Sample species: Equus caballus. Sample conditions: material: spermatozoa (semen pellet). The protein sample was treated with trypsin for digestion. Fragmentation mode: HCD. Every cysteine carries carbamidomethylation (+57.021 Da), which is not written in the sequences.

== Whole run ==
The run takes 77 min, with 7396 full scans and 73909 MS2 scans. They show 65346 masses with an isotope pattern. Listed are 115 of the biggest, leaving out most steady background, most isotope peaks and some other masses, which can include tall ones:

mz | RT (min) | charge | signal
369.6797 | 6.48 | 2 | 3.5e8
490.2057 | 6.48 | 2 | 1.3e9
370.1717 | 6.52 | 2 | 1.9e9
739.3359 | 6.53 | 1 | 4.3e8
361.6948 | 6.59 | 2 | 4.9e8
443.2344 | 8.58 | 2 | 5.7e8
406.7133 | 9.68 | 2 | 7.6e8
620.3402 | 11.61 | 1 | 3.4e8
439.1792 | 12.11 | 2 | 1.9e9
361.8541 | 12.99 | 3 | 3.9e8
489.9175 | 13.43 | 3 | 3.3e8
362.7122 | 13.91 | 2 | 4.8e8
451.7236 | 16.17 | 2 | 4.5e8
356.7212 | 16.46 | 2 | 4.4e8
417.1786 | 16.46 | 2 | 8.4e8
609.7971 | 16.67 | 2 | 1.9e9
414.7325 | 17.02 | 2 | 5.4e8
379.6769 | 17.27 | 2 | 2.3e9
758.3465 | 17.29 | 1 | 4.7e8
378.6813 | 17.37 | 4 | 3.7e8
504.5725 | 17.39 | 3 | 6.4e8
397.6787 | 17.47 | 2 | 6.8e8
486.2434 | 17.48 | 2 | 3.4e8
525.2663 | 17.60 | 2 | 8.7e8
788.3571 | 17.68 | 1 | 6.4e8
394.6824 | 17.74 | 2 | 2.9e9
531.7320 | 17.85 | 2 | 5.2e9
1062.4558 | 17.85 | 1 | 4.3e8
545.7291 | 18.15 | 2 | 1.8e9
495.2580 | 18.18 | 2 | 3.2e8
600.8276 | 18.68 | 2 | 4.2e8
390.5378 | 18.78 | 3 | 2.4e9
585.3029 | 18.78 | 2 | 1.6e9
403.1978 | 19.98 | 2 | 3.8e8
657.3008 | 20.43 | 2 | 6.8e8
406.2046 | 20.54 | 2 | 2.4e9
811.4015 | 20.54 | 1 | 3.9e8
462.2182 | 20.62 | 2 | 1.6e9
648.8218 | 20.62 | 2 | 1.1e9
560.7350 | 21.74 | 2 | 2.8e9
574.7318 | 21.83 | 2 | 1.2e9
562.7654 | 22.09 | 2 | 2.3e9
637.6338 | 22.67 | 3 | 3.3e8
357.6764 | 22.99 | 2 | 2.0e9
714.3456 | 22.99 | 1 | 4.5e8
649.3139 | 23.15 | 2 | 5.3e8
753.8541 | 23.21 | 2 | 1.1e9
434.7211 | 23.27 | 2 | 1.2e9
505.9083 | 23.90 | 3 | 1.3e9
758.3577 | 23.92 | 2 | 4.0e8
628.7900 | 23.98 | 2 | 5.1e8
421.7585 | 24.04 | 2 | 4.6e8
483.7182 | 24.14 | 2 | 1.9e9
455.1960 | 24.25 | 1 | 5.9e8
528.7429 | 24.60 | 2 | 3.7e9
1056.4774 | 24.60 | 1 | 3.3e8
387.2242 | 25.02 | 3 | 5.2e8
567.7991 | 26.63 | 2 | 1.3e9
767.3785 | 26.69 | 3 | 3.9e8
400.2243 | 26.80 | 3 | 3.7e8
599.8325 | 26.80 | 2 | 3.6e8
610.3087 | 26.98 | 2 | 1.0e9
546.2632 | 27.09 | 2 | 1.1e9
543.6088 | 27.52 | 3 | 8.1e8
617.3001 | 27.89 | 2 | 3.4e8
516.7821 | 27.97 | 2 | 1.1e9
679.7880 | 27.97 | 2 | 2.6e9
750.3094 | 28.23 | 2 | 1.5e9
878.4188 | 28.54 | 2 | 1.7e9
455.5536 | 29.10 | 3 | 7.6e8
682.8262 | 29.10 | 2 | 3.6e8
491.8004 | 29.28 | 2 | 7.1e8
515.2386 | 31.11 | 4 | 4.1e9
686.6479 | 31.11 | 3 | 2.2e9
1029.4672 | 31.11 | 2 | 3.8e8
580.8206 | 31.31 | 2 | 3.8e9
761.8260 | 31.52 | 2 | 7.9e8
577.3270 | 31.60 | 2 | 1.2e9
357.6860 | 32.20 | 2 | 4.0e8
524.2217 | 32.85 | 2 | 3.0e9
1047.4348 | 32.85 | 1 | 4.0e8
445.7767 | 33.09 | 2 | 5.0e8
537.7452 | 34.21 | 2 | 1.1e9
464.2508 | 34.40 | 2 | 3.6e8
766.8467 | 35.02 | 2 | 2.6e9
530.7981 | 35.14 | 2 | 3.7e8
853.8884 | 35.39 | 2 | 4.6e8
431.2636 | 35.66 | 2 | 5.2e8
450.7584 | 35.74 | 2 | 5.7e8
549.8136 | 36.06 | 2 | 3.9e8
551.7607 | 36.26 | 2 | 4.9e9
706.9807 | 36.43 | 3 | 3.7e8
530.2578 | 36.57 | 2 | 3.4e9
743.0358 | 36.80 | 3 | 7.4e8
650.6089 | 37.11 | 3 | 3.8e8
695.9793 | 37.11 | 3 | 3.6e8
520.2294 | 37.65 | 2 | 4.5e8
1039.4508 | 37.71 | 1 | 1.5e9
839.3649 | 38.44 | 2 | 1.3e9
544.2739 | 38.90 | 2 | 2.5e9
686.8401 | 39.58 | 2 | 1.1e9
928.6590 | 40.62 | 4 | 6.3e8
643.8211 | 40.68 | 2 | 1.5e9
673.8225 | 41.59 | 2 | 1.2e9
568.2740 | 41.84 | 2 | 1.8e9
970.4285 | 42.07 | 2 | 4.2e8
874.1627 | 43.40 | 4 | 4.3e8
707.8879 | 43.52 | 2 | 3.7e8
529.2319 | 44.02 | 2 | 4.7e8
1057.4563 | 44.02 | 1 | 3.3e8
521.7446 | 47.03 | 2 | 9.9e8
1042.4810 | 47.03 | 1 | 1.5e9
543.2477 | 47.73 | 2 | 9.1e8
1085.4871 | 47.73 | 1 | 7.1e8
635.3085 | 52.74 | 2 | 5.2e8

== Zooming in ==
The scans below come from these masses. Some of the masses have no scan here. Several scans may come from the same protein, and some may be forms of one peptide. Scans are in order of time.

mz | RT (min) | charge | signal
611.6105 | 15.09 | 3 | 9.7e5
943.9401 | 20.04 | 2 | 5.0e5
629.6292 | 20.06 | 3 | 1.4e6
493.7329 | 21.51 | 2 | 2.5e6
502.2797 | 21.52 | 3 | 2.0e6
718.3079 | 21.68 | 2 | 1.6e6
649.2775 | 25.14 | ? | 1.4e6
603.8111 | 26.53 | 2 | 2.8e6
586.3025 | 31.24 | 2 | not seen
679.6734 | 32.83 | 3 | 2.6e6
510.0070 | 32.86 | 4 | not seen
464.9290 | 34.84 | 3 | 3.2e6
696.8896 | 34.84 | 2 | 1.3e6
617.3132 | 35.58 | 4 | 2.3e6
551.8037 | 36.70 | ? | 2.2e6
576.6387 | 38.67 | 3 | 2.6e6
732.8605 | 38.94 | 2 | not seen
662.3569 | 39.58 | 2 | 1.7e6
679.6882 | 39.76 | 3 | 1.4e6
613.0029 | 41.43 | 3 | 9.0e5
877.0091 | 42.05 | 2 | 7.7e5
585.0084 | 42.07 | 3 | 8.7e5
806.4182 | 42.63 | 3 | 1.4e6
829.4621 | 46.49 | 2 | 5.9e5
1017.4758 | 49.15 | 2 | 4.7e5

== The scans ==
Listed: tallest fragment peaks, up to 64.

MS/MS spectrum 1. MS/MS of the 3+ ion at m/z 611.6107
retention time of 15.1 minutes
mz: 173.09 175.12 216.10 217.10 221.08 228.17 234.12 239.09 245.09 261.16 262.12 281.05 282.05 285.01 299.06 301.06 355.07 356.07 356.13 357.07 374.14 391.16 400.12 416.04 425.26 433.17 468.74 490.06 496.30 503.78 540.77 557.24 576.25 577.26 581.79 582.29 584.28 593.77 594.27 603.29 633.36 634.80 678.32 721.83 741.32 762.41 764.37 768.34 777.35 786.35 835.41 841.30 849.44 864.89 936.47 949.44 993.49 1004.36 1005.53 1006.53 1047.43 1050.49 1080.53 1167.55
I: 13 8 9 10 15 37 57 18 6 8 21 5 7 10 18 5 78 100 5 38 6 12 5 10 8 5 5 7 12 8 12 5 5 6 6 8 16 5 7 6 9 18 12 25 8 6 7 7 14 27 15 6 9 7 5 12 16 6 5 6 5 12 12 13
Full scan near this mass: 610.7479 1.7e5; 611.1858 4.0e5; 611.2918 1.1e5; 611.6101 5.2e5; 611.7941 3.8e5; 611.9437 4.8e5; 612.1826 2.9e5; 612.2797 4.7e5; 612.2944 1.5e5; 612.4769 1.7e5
Proposed sequence: NFESSTSSGSSEHAHIR, very high
What each peak is: 175.12 y1, 425.26 y3, 496.30 y4, 633.36 y5, 762.41 y6, 849.44 y7, 936.47 y8, 468.74 y8^2, 993.49 y9, 1080.53 y10, 540.77 y10^2, 1167.55 y11, 584.28 y11^2, 634.80 y12^2, 678.32 y13^2, 721.83 y14^2, 786.35 y15^2, 262.12 b2, 391.16 b3, 777.35 y15-H2O^2, 245.09 b2-NH3, 374.14 b3-NH3, 234.12 a2

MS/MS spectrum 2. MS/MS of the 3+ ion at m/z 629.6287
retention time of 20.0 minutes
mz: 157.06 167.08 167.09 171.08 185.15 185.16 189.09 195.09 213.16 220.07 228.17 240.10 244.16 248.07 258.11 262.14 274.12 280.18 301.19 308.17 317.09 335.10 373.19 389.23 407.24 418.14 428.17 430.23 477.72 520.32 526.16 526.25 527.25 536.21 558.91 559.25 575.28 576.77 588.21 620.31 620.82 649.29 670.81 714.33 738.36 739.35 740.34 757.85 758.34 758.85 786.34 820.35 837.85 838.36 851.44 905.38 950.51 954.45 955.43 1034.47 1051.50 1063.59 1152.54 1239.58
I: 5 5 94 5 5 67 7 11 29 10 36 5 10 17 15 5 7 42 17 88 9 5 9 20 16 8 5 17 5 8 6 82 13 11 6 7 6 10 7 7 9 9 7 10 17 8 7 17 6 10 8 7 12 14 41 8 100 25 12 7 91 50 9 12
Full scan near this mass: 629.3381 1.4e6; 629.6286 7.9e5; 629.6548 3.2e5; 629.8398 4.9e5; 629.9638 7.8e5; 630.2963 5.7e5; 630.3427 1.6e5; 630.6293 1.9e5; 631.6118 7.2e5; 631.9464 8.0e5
Proposed sequence: VLCSSTSTPPAHLNCDK, very high
What each peak is: 262.14 y2, 536.21 y4, 649.29 y5, 954.45 y8, 477.72 y8^2, 1051.50 y9, 526.25 y9^2, 1152.54 y10, 576.77 y10^2, 1239.58 y11, 670.81 y12^2, 714.33 y13^2, 757.85 y14^2, 837.85 y15^2, 558.91 y15^3, 213.16 b2, 373.19 b3, 1034.47 y9-NH3, 185.16 a2, 317.09 int(CSS-H2O), 335.10 int(CSS), 559.25 y15^3 13C, 838.36 y15^2 13C

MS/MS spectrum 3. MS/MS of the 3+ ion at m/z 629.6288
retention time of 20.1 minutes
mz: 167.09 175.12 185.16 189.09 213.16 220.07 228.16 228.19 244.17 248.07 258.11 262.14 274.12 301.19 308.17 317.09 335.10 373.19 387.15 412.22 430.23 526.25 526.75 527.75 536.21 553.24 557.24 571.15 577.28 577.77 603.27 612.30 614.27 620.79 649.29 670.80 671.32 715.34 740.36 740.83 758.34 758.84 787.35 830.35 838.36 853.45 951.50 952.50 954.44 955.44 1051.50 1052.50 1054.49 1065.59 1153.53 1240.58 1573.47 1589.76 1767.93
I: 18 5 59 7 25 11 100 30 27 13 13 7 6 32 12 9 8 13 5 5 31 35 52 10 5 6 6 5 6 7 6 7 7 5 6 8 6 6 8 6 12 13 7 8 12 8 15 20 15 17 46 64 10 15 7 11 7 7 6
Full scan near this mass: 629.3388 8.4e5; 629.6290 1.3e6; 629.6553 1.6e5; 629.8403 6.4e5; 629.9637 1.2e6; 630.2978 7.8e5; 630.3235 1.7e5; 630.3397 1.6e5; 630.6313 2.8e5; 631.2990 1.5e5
The same precursor as scan 2 and at about the same time. Shared peaks include scan 2's b2, b3, y2, y4, y5, y8, y9 and y9^2.
Proposed sequence: VLCSSTSTPPAHLNCDK, high
What each peak is: 262.14 y2, 536.21 y4, 649.29 y5, 954.44 y8, 1051.50 y9, 526.25 y9^2, 213.16 b2, 373.19 b3, 185.16 a2, 317.09 int(CSS-H2O), 335.10 int(CSS), 955.44 y8 13C

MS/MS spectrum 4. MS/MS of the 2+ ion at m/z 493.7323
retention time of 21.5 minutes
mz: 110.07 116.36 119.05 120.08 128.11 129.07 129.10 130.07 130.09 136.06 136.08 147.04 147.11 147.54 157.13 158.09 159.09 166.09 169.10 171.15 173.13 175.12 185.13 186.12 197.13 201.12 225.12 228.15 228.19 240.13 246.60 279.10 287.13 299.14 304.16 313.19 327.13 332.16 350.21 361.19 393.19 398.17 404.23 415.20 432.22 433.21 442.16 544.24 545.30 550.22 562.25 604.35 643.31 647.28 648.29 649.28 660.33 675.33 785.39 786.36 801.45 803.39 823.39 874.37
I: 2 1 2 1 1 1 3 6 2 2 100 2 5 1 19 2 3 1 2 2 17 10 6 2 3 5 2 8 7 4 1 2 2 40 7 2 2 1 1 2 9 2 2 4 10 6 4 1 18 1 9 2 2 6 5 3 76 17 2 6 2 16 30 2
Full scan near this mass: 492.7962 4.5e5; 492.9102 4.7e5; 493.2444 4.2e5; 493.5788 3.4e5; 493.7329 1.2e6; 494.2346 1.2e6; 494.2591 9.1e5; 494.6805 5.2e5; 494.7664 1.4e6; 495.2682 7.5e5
Proposed sequence: YYDIQER, very high
What each peak is: 175.12 y1, 304.16 y2, 432.22 y3, 545.30 y4, 660.33 y5, 823.39 y6, 327.13 b2, 442.16 b3, 158.09 y1-NH3, 287.13 y2-NH3, 415.20 y3-NH3, 299.14 a2, 279.10 int(YD), 136.08 imm. Y
Another precursor seems to contribute: ALQLEEER (2+, m/z 494.26): 185.13 b2, 313.19 b3, 433.21 y3, 562.25 y4, 675.33 y5, 803.39 y6

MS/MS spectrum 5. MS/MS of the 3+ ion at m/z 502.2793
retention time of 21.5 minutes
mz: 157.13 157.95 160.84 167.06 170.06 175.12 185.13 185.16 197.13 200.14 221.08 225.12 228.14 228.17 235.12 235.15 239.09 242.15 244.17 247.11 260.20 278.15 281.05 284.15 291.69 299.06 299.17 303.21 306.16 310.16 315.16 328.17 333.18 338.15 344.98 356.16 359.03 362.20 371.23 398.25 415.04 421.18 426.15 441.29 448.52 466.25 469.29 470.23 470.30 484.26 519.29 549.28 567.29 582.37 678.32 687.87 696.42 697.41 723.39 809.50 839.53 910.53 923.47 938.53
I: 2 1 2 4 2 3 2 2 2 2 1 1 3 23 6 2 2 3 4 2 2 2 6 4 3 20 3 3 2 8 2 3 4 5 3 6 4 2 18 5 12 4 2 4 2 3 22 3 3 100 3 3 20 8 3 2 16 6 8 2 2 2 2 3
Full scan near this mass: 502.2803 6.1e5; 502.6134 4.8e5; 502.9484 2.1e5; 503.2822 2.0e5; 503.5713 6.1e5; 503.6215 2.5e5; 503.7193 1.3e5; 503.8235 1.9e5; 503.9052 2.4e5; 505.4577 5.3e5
Proposed sequence: RLQALNLEPHADK, very high
What each peak is: 333.18 y3, 470.23 y4, 567.29 y5, 284.15 y5^2, 923.47 y8, 398.25 b3, 469.29 b4, 235.15 b4^2, 582.37 b5, 291.69 b5^2, 696.42 b6, 809.50 b7, 938.53 b8, 549.28 y5-H2O, 678.32 y6-H2O, 441.29 a4, 299.17 int(ALN), 306.16 int(PHA), 421.18 int(PHAD)

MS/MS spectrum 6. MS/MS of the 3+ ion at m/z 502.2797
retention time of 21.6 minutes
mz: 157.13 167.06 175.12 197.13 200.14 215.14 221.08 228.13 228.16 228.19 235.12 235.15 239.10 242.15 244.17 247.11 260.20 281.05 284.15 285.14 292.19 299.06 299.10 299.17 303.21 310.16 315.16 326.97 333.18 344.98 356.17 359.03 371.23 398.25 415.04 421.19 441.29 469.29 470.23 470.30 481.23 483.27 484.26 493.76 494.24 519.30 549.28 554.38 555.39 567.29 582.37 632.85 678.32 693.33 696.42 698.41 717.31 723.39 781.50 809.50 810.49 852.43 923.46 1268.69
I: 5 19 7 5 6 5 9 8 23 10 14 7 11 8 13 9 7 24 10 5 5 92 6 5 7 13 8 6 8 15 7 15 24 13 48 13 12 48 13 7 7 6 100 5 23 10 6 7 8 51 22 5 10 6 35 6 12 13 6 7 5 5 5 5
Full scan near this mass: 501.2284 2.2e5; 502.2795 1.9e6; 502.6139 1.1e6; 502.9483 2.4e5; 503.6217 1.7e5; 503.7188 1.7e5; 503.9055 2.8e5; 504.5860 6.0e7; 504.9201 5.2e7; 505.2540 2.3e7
The same precursor as scan 5 and at about the same time. Shared peaks include that scan's b5, b6, b7, y3, y4, y5, y5^2 and y8.
Proposed sequence: RLQALNLEPHADK, very high
What each peak is: 333.18 y3, 470.23 y4, 567.29 y5, 284.15 y5^2, 923.46 y8, 398.25 b3, 469.29 b4, 235.15 b4^2, 582.37 b5, 696.42 b6, 809.50 b7, 549.28 y5-H2O, 678.32 y6-H2O, 441.29 a4, 554.38 a5, 299.17 int(ALN), 421.19 int(PHAD)

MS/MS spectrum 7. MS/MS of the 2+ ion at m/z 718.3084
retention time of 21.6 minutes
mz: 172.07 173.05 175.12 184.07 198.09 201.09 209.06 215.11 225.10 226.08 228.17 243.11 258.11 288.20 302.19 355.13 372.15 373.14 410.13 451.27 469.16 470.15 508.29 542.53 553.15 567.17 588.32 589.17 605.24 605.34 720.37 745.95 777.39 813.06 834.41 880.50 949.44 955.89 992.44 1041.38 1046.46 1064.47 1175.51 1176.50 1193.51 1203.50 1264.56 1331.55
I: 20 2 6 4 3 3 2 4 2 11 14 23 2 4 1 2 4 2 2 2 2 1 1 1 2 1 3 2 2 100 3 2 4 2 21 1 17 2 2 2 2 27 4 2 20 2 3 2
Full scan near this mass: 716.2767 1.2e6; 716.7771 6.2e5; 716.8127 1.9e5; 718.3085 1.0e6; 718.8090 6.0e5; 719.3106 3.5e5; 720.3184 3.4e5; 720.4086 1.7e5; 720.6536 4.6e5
Proposed sequence: NGAEDDGGDPGYIR, very high
What each peak is: 175.12 y1, 288.20 y2, 451.27 y3, 508.29 y4, 605.34 y5, 720.37 y6, 777.39 y7, 834.41 y8, 949.44 y9, 1064.47 y10, 1193.51 y11, 172.07 b2, 243.11 b3, 372.15 b4, 588.32 y5-NH3, 1046.46 y10-H2O, 225.10 b3-H2O, 226.08 b3-NH3, 355.13 b4-NH3, 470.15 b5-NH3, 215.11 a3, 173.05 int(DG), 201.09 int(AE), 258.11 int(GAE)

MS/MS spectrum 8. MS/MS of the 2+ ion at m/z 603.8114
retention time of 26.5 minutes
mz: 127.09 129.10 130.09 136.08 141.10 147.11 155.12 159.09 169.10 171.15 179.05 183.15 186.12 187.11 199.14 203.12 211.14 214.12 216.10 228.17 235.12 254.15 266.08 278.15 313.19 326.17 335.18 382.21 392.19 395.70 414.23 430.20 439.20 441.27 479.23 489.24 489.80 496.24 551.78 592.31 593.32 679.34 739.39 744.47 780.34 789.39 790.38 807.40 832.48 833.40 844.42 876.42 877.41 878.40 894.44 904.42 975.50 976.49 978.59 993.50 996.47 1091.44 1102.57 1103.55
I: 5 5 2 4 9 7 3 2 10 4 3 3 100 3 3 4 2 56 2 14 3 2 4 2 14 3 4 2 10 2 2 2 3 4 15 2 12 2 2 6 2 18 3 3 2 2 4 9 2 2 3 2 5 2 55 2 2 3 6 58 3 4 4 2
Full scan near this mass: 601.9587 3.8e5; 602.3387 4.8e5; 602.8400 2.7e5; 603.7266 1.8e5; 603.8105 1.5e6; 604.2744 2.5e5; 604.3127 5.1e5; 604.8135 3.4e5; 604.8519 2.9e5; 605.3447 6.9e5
Proposed sequence: NVVSQSLSGGMK, very high
What each peak is: 147.11 y1, 278.15 y2, 335.18 y3, 392.19 y4, 479.23 y5, 592.31 y6, 679.34 y7, 807.40 y8, 894.44 y9, 993.50 y10, 214.12 b2, 313.19 b3, 129.10 y1-H2O, 130.09 y1-NH3, 789.39 y8-H2O, 790.38 y8-NH3, 876.42 y9-H2O, 877.41 y9-NH3, 439.20 y9-NH3^2, 975.50 y10-H2O, 382.21 b4-H2O, 186.12 a2, 169.10 int(VS-H2O), 171.15 int(VV-CO), 187.11 int(VS), 199.14 int(VV), 216.10 int(SQ), 414.23 int(VVSQ), 976.49 y10-H2O 13C

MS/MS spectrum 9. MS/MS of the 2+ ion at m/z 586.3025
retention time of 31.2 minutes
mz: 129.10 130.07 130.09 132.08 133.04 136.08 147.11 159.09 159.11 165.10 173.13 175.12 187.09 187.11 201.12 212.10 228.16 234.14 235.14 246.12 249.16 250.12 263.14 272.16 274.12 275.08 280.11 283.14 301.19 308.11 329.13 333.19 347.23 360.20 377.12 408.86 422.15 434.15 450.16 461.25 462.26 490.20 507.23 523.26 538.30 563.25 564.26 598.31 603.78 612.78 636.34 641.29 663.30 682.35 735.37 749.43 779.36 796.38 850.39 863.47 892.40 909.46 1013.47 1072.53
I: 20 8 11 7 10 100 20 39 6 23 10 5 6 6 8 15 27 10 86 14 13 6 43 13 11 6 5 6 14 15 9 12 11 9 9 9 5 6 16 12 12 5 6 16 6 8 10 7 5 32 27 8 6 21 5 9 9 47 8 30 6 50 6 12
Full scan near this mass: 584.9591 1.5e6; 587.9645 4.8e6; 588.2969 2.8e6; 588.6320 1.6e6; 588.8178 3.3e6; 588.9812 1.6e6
Proposed sequence: VYINGYDISK, very high
What each peak is: 147.11 y1, 234.14 y2, 347.23 y3, 462.26 y4, 682.35 y6, 796.38 y7, 909.46 y8, 1072.53 y9, 263.14 b2, 129.10 y1-H2O, 130.09 y1-NH3, 779.36 y7-NH3, 235.14 a2, 173.13 int(IS-CO), 201.12 int(IS), 450.16 int(NGYD), 136.08 imm. Y

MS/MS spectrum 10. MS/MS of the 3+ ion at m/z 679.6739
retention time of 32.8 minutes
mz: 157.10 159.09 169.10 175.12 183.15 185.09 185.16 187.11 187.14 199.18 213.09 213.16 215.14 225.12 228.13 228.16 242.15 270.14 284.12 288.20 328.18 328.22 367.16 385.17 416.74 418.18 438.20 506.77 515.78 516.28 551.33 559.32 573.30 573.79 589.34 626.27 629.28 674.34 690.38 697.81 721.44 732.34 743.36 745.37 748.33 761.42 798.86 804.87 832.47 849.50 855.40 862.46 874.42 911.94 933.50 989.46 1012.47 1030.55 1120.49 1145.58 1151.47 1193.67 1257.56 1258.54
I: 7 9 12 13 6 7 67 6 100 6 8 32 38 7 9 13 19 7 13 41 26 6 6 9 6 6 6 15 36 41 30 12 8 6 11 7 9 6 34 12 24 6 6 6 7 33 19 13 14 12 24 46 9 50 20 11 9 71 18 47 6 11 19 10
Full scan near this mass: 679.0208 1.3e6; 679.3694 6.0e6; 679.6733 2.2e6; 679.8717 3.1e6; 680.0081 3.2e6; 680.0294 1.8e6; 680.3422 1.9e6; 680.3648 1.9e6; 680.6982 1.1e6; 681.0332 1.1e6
Proposed sequence: TILLTTHHMDEADVLGDR, very high
What each peak is: 175.12 y1, 559.32 y5, 674.34 y6, 874.42 y8, 989.46 y9, 1120.49 y10, 1257.56 y11, 629.28 y11^2, 697.81 y12^2, 748.33 y13^2, 798.86 y14^2, 855.40 y15^2, 911.94 y16^2, 215.14 b2, 328.22 b3, 1030.55 b9-H2O, 515.78 b9-H2O^2, 1145.58 b10-H2O, 573.30 b10-H2O^2, 187.14 a2, 516.28 b9-H2O^2 13C
Another precursor seems to contribute: VIDPATATSVDLR (2+, m/z 679.37): 213.16 b2, 288.20 y2, 690.38 y6, 761.42 y7, 862.46 y8, 933.50 y9

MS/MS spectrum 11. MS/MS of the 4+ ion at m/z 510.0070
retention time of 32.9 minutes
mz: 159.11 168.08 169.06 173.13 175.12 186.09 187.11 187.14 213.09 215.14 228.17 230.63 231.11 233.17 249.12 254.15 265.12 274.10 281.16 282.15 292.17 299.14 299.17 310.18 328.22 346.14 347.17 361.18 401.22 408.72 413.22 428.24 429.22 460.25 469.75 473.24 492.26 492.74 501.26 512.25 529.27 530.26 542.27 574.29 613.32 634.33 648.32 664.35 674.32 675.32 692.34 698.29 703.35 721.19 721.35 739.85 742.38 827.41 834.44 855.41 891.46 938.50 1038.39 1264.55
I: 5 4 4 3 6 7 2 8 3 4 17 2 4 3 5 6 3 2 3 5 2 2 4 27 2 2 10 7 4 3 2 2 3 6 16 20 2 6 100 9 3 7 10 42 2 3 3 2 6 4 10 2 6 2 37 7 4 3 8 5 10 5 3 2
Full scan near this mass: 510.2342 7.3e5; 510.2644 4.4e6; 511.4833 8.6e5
The same neutral mass as scan 10, in a different charge state and at about the same time. Shared peaks include scan 10's b2, b3, y1 and y15^2.
Proposed sequence: TILLTTHHMDEADVLGDR, high
What each peak is: 175.12 y1, 347.17 y3, 460.25 y4, 230.63 y4^2, 855.41 y15^2, 215.14 b2, 328.22 b3, 739.85 b13^2, 187.14 a2
Another precursor seems to contribute: QGLFTYYK (2+, m/z 510.26): 186.09 b2, 299.17 b3, 310.18 y2, 473.24 y3, 574.29 y4, 721.35 y5, 834.44 y6, 891.46 y7

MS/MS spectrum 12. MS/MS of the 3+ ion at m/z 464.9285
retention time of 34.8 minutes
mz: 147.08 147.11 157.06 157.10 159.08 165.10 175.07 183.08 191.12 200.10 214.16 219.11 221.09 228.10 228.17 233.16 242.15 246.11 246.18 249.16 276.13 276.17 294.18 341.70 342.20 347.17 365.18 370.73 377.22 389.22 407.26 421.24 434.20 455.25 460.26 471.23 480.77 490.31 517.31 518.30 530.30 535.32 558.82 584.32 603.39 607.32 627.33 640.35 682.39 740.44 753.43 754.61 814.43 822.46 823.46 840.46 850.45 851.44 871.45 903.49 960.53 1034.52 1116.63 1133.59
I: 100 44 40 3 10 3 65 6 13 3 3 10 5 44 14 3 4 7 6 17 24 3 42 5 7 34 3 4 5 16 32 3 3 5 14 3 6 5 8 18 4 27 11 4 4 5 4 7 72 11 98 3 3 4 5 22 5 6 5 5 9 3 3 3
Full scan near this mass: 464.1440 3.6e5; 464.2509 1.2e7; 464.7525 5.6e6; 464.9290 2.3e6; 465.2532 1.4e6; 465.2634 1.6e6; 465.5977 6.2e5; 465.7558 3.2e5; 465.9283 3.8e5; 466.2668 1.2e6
Proposed sequence: IYGVGYHLIMVK, high
What each peak is: 147.11 y1, 246.18 y2, 377.22 y3, 490.31 y4, 603.39 y5, 740.44 y6, 370.73 y6^2, 960.53 y8, 480.77 y8^2, 530.30 y9^2, 1116.63 y10, 558.82 y10^2, 640.35 y11^2, 228.17 y2-H2O, 249.16 a2
Another precursor seems to contribute: SSAFQLFK (2+, m/z 464.25): 175.07 b2, 246.11 b3, 294.18 y2, 407.26 y3, 535.32 y4, 682.39 y5, 753.43 y6, 840.46 y7

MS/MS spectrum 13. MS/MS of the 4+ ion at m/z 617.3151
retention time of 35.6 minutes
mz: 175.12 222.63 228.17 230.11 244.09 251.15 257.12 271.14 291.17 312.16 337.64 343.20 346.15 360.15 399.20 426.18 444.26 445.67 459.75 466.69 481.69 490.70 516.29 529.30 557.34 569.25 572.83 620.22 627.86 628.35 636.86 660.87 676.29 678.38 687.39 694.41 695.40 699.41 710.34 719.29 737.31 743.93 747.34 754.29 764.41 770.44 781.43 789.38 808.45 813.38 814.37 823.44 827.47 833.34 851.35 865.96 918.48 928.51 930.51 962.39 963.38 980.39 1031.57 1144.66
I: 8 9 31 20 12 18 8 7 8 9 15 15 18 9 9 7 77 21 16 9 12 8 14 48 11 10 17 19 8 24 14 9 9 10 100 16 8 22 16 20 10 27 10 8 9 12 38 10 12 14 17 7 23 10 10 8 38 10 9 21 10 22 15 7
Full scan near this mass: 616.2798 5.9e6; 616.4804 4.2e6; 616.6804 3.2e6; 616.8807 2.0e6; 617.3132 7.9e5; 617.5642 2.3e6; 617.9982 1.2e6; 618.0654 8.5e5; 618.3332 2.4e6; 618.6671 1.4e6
Proposed sequence: EPHCNVNEITQLIHSHIPTAR, very high
What each peak is: 175.12 y1, 444.26 y4, 222.63 y4^2, 557.34 y5, 694.41 y6, 781.43 y7, 918.48 y8, 459.75 y8^2, 1031.57 y9, 516.29 y9^2, 1144.66 y10, 572.83 y10^2, 636.86 y11^2, 687.39 y12^2, 743.93 y13^2, 808.45 y14^2, 737.31 b6, 851.35 b7, 426.18 b7^2, 980.39 b8, 490.70 b8^2, 764.41 y7-NH3, 627.86 y11-H2O^2, 628.35 y11-NH3^2, 678.38 y12-H2O^2, 346.15 b3-H2O, 620.22 b5-H2O, 719.29 b6-H2O, 360.15 b6-H2O^2, 833.34 b7-H2O, 962.39 b8-H2O, 963.38 b8-NH3, 481.69 b8-H2O^2, 230.11 int(TQ), 244.09 int(NE), 251.15 int(IH), 343.20 int(ITQ)
Another precursor seems to contribute: AAQQPDVLTTGAGIPIGDK (3+, m/z 618.00): 271.14 b3, 399.20 b4, 529.30 y5, 699.41 y7, 710.34 b7, 770.44 y8, 827.47 y9, 928.51 y10

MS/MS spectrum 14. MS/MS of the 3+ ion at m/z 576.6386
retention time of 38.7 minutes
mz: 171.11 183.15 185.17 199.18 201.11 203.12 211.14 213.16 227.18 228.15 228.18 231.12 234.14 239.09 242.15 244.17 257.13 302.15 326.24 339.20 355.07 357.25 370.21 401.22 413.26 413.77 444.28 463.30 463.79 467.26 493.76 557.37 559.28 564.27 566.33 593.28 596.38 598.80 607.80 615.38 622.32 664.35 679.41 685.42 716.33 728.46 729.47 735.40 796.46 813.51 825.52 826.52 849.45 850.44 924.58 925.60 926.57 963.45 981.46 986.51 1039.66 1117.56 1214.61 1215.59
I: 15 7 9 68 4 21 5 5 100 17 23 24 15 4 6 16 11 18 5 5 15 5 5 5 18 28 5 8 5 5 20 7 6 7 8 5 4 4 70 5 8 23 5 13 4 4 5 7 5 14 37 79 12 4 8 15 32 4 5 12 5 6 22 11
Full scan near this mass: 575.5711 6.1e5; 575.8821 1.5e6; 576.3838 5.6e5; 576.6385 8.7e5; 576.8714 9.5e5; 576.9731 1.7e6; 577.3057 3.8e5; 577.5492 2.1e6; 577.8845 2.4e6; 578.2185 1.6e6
Proposed sequence: GLMVIPMHNLGMSISK, very high
What each peak is: 234.14 y2, 622.32 y6, 735.40 y7, 849.45 y8, 986.51 y9, 493.76 y9^2, 1117.56 y10, 559.28 y10^2, 1214.61 y11, 607.80 y11^2, 664.35 y12^2, 171.11 b2, 302.15 b3, 401.22 b4, 598.80 y11-H2O^2, 593.28 int(PMHNL)

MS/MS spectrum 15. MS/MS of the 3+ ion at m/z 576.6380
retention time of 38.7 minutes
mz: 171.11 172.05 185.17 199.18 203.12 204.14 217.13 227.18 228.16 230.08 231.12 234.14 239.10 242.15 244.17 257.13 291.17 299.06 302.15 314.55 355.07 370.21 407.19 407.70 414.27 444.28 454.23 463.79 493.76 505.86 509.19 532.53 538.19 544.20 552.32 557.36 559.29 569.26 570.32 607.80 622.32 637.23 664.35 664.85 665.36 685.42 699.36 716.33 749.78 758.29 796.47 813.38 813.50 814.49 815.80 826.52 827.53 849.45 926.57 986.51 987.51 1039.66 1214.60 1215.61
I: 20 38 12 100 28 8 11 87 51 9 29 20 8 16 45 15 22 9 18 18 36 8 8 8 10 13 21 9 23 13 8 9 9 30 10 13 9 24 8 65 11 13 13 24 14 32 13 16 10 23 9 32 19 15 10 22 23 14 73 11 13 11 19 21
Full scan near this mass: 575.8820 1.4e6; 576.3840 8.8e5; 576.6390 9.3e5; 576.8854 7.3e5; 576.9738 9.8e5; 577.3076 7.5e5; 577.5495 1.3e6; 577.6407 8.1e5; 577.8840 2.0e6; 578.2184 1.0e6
Same precursor as scan 14 and at about the same time. Shared peaks include that scan's y6, y8, y9, y9^2, y10^2, y11, y11^2 and y12^2.
Proposed sequence: GLMVIPMHNLGMSISK, very high
What each peak is: 234.14 y2, 622.32 y6, 849.45 y8, 986.51 y9, 493.76 y9^2, 559.29 y10^2, 1214.60 y11, 607.80 y11^2, 664.35 y12^2, 171.11 b2, 302.15 b3, 987.51 y9 13C, 1215.61 y11 13C

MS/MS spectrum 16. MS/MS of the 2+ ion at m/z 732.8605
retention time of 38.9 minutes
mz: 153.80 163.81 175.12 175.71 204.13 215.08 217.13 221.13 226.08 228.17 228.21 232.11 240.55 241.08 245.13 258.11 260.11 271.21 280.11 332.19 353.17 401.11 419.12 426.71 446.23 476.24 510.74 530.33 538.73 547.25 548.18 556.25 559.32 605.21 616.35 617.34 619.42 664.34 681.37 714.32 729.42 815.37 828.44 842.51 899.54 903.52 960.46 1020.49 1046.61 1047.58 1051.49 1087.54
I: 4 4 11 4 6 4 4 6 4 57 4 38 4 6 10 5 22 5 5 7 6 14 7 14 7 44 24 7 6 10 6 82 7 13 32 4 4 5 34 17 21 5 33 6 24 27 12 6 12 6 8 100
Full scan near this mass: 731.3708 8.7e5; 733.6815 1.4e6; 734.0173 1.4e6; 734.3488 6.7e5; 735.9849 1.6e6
Proposed sequence: EECFGLLGLNGAGK, very high
What each peak is: 204.13 y2, 332.19 y4, 446.23 y5, 559.32 y6, 616.35 y7, 729.42 y8, 842.51 y9, 899.54 y10, 1046.61 y11, 419.12 b3, 241.08 b2-H2O, 401.11 b3-H2O, 548.18 b4-H2O, 605.21 b5-H2O

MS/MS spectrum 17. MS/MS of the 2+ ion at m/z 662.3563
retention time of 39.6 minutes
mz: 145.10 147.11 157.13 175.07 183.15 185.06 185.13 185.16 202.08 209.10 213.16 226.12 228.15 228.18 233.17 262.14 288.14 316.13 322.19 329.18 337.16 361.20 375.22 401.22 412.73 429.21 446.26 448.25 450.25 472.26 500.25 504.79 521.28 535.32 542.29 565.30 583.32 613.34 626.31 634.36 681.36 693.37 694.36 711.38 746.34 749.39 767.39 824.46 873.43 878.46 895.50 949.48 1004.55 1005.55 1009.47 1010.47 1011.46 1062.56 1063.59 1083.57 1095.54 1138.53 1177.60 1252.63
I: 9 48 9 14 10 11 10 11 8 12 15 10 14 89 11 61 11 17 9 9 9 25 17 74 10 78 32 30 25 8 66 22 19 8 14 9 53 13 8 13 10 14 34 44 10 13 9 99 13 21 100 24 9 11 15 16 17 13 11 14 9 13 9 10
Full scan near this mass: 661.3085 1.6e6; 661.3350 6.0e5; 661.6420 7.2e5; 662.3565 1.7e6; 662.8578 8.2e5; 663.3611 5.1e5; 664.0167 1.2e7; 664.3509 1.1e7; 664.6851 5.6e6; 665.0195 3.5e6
Proposed sequence: [Gln->pyro-Glu]-QGFLALQHAIDK, very high
What each peak is: 147.11 y1, 262.14 y2, 375.22 y3, 446.26 y4, 583.32 y5, 711.38 y6, 824.46 y7, 412.73 y7^2, 895.50 y8, 448.25 y8^2, 504.79 y9^2, 316.13 b3, 429.21 b4, 500.25 b5, 613.34 b6, 878.46 b8, 949.48 b9, 1062.56 b10, 1177.60 b11, 565.30 y5-H2O, 693.37 y6-H2O, 694.36 y6-NH3, 288.14 a3, 401.22 a4, 157.13 int(LA-CO), 185.13 int(LA), 209.10 int(HA), 322.19 int(HAI), 337.16 int(QHA), 450.25 int(ALQH)

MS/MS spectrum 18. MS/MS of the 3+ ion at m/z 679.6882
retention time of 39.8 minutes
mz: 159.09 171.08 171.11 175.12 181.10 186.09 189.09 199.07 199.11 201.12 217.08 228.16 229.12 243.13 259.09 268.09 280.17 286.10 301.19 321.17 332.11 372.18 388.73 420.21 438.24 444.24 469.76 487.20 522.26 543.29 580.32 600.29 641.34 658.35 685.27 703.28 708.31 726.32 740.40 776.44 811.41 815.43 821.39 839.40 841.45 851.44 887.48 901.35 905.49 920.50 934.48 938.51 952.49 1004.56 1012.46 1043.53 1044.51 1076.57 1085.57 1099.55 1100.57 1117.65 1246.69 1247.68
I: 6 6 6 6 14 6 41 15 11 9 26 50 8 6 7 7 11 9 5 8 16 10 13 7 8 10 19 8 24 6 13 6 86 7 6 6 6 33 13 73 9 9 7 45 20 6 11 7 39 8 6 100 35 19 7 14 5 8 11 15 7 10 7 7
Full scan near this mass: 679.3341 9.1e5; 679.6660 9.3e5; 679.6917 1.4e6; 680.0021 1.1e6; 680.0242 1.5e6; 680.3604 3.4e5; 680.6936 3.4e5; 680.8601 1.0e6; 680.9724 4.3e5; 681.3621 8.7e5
Proposed sequence: HTWETALLFPTVPSQGPR, high
What each peak is: 175.12 y1, 641.34 y6, 321.17 y6^2, 740.40 y7, 841.45 y8, 938.51 y9, 469.76 y9^2, 1085.57 y10, 543.29 y10^2, 726.32 b6, 839.40 b7, 420.21 b7^2, 952.49 b8, 1099.55 b9, 920.50 y9-H2O, 708.31 b6-H2O, 821.39 b7-H2O, 934.48 b8-H2O, 811.41 a7, 171.11 int(PT-CO), 181.10 int(PT-H2O), 186.09 int(QG), 199.11 int(PT), 201.12 int(TV), 159.09 imm. W
Another precursor seems to contribute: DTSEDIEELVEPVAAHGPK (3+, m/z 679.33): 217.08 b2, 301.19 y3, 438.24 y4, 580.32 y6, 776.44 y8, 905.49 y9, 1004.56 y10

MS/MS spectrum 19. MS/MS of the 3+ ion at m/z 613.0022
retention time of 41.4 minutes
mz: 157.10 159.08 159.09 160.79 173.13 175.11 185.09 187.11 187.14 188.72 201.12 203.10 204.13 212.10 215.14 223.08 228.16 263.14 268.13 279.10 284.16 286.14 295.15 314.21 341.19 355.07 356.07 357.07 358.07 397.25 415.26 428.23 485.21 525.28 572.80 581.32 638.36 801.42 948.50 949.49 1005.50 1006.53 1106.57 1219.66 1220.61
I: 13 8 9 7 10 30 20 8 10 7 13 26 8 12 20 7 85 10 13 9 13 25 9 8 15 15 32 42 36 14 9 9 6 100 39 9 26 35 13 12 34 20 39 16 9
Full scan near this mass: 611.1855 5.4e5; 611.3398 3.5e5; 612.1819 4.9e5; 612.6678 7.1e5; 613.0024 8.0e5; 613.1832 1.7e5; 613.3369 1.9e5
Proposed sequence: TTTLSILTGFYLPSHGK isolated at M+1, very high
What each peak is: 204.13 y2, 341.19 y3, 428.23 y4, 525.28 y5, 263.14 y5^2, 638.36 y6, 801.42 y7, 948.50 y8, 1005.50 y9, 1106.57 y10, 1219.66 y11, 203.10 b2, 187.11 y2-NH3, 185.09 b2-H2O, 286.14 b3-H2O, 175.11 a2, 159.08 int(TG), 173.13 int(LS-CO), 187.14 int(TL-CO), 201.12 int(LS), 215.14 int(TL), 415.26 int(TLSI)

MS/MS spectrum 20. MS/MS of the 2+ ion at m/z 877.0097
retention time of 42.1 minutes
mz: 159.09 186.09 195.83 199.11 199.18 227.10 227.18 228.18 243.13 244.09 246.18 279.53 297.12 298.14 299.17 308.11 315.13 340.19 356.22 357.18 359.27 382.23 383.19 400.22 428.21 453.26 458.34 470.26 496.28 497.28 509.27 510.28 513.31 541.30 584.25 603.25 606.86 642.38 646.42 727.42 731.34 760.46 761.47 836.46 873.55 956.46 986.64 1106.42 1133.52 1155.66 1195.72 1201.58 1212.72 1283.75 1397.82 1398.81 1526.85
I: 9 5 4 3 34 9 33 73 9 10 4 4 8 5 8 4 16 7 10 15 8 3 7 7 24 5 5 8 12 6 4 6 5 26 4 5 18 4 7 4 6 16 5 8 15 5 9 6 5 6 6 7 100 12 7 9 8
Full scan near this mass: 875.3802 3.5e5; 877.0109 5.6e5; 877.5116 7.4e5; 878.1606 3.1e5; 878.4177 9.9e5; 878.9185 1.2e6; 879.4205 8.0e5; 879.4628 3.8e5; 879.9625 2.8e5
Proposed sequence: ILENAPELLNSTVLVK, very high
What each peak is: 246.18 y2, 359.27 y3, 458.34 y4, 646.42 y6, 760.46 y7, 873.55 y8, 986.64 y9, 1212.72 y11, 606.86 y11^2, 1283.75 y12, 642.38 y12^2, 1397.82 y13, 1526.85 y14, 227.18 b2, 356.22 b3, 470.26 b4, 541.30 b5, 199.18 a2, 513.31 a5, 186.09 int(NA), 199.11 int(PE-CO), 227.10 int(PE), 243.13 int(LE), 244.09 int(EN), 297.12 int(ENA-H2O), 315.13 int(ENA), 340.19 int(PEL), 357.18 int(LEN), 428.21 int(LENA), 1398.81 y13 13C

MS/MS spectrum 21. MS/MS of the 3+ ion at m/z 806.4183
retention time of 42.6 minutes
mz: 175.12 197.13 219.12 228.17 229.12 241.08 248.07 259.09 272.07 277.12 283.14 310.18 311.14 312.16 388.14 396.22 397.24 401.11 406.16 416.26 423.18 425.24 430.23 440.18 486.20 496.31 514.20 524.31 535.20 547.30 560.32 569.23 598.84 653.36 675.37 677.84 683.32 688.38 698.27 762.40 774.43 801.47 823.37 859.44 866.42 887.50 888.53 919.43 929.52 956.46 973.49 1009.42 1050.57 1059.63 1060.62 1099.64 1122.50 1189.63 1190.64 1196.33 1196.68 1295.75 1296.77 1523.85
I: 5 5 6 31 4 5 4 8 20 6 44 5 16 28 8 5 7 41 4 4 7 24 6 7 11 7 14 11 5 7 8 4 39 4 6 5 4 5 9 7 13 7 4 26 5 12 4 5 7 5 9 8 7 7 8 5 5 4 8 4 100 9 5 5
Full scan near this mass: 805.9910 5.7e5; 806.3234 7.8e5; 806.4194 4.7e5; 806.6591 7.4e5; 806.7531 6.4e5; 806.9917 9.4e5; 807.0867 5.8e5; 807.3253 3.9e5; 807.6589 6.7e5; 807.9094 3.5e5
Proposed sequence: YFEEEPVDLVPGIQIQHLYK, very high
What each peak is: 310.18 y2, 560.32 y4, 688.38 y5, 801.47 y6, 929.52 y7, 1099.64 y9, 1196.68 y10, 598.84 y10^2, 1295.75 y11, 1523.85 y13, 311.14 b2, 440.18 b3, 569.23 b4, 698.27 b5, 1009.42 b8, 1122.50 b9, 283.14 a2, 312.16 int(PVD), 388.14 int(EEE), 396.22 int(PGIQ), 406.16 int(FEE), 425.24 int(PVDL), 524.31 int(PVDLV), 535.20 int(FEEE)

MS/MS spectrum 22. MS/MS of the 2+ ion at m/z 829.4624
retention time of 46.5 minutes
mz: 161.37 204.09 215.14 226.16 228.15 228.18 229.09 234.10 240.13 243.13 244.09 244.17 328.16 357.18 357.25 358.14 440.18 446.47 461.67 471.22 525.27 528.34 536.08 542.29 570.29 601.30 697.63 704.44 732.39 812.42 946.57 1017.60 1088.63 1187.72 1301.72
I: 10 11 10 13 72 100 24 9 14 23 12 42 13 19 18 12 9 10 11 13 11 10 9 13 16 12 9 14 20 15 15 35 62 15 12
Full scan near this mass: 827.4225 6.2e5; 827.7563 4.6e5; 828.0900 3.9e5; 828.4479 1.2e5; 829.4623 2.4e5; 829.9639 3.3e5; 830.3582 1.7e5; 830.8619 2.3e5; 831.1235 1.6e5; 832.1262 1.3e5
Proposed sequence: LENNVAAELSFILPK, very high
What each peak is: 244.17 y2, 357.25 y3, 704.44 y6, 946.57 y8, 1017.60 y9, 1088.63 y10, 1187.72 y11, 243.13 b2, 357.18 b3, 471.22 b4, 570.29 b5, 226.16 y2-H2O, 215.14 a2, 328.16 int(NNV), 358.14 int(ENN)

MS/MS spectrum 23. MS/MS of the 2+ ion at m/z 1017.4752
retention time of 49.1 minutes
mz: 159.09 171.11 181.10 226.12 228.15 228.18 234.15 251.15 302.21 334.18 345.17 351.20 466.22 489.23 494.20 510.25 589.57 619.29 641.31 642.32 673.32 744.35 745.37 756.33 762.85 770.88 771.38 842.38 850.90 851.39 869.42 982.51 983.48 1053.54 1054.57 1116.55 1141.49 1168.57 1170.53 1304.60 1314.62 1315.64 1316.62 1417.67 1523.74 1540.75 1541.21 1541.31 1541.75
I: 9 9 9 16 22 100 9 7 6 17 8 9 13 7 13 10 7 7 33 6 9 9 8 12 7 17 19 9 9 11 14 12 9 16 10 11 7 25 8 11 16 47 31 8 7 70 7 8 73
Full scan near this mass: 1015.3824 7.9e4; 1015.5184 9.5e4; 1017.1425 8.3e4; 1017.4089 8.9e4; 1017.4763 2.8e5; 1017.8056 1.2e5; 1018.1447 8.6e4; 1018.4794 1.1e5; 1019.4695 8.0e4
Proposed sequence: IGYCPQFDALLDYMTAR, very high
What each peak is: 641.31 y5, 756.33 y6, 869.42 y7, 982.51 y8, 1053.54 y9, 1168.57 y10, 1315.64 y11, 1540.75 y13, 770.88 y13^2, 850.90 y14^2, 171.11 b2, 334.18 b3, 494.20 b4, 228.15 y2-H2O, 1523.74 y13-NH3, 842.38 y14-NH3^2, 466.22 a4, 1541.75 y13 13C

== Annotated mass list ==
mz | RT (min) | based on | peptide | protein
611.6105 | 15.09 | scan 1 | NFESSTSSGSSEHAHIR | ABCA14
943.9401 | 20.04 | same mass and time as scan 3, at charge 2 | VLCSSTSTPPAHLNCDK | ABCA14
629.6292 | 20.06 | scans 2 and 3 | VLCSSTSTPPAHLNCDK | ABCA14
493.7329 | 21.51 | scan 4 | YYDIQER | ABCA14
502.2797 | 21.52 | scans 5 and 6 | RLQALNLEPHADK | ABCA14
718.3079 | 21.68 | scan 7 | NGAEDDGGDPGYIR | ABCA14
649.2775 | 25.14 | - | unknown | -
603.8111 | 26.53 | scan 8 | NVVSQSLSGGMK | ABCA14
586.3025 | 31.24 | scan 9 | VYINGYDISK | ABCA14
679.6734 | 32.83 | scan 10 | TILLTTHHMDEADVLGDR | ABCA14
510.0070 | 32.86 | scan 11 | TILLTTHHMDEADVLGDR | ABCA14
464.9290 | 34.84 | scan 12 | IYGVGYHLIMVK | ABCA14
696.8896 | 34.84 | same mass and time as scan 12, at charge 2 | IYGVGYHLIMVK | ABCA14
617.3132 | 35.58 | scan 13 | EPHCNVNEITQLIHSHIPTAR | ABCA14
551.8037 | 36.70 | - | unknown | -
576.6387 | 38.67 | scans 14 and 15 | GLMVIPMHNLGMSISK | ABCA14
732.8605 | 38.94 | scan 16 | EECFGLLGLNGAGK | ABCA14
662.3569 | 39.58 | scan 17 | [Gln->pyro-Glu]-QGFLALQHAIDK | ABCA14
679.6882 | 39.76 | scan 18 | HTWETALLFPTVPSQGPR | ABCA14
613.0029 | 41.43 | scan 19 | TTTLSILTGFYLPSHGK isolated at M+1 | ABCA14
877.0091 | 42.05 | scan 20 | ILENAPELLNSTVLVK | ABCA14
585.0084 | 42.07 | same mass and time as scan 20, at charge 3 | ILENAPELLNSTVLVK | ABCA14
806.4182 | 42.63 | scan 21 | YFEEEPVDLVPGIQIQHLYK | ABCA14
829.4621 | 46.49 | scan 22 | LENNVAAELSFILPK | ABCA14
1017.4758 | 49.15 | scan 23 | IGYCPQFDALLDYMTAR | ABCA14

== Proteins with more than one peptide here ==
- Scans 1, 2, 3, 4, 5, 6, 7, 8, 9, 10, 11, 12, 13, 14, 15, 16, 17, 18, 19, 20, 21, 22 and 23: 19 peptides of ATP binding cassette subfamily A member 14 (ABCA14, F6UX18). These scans cover residues 173-216, 472-491, 527-553, 613-624, 669-686, 707-754, 824-840, 1183-1205, 1207-1223, 1306-1321, 1346-1359, 1395-1411 and 1435-1447 of its 1638 residues.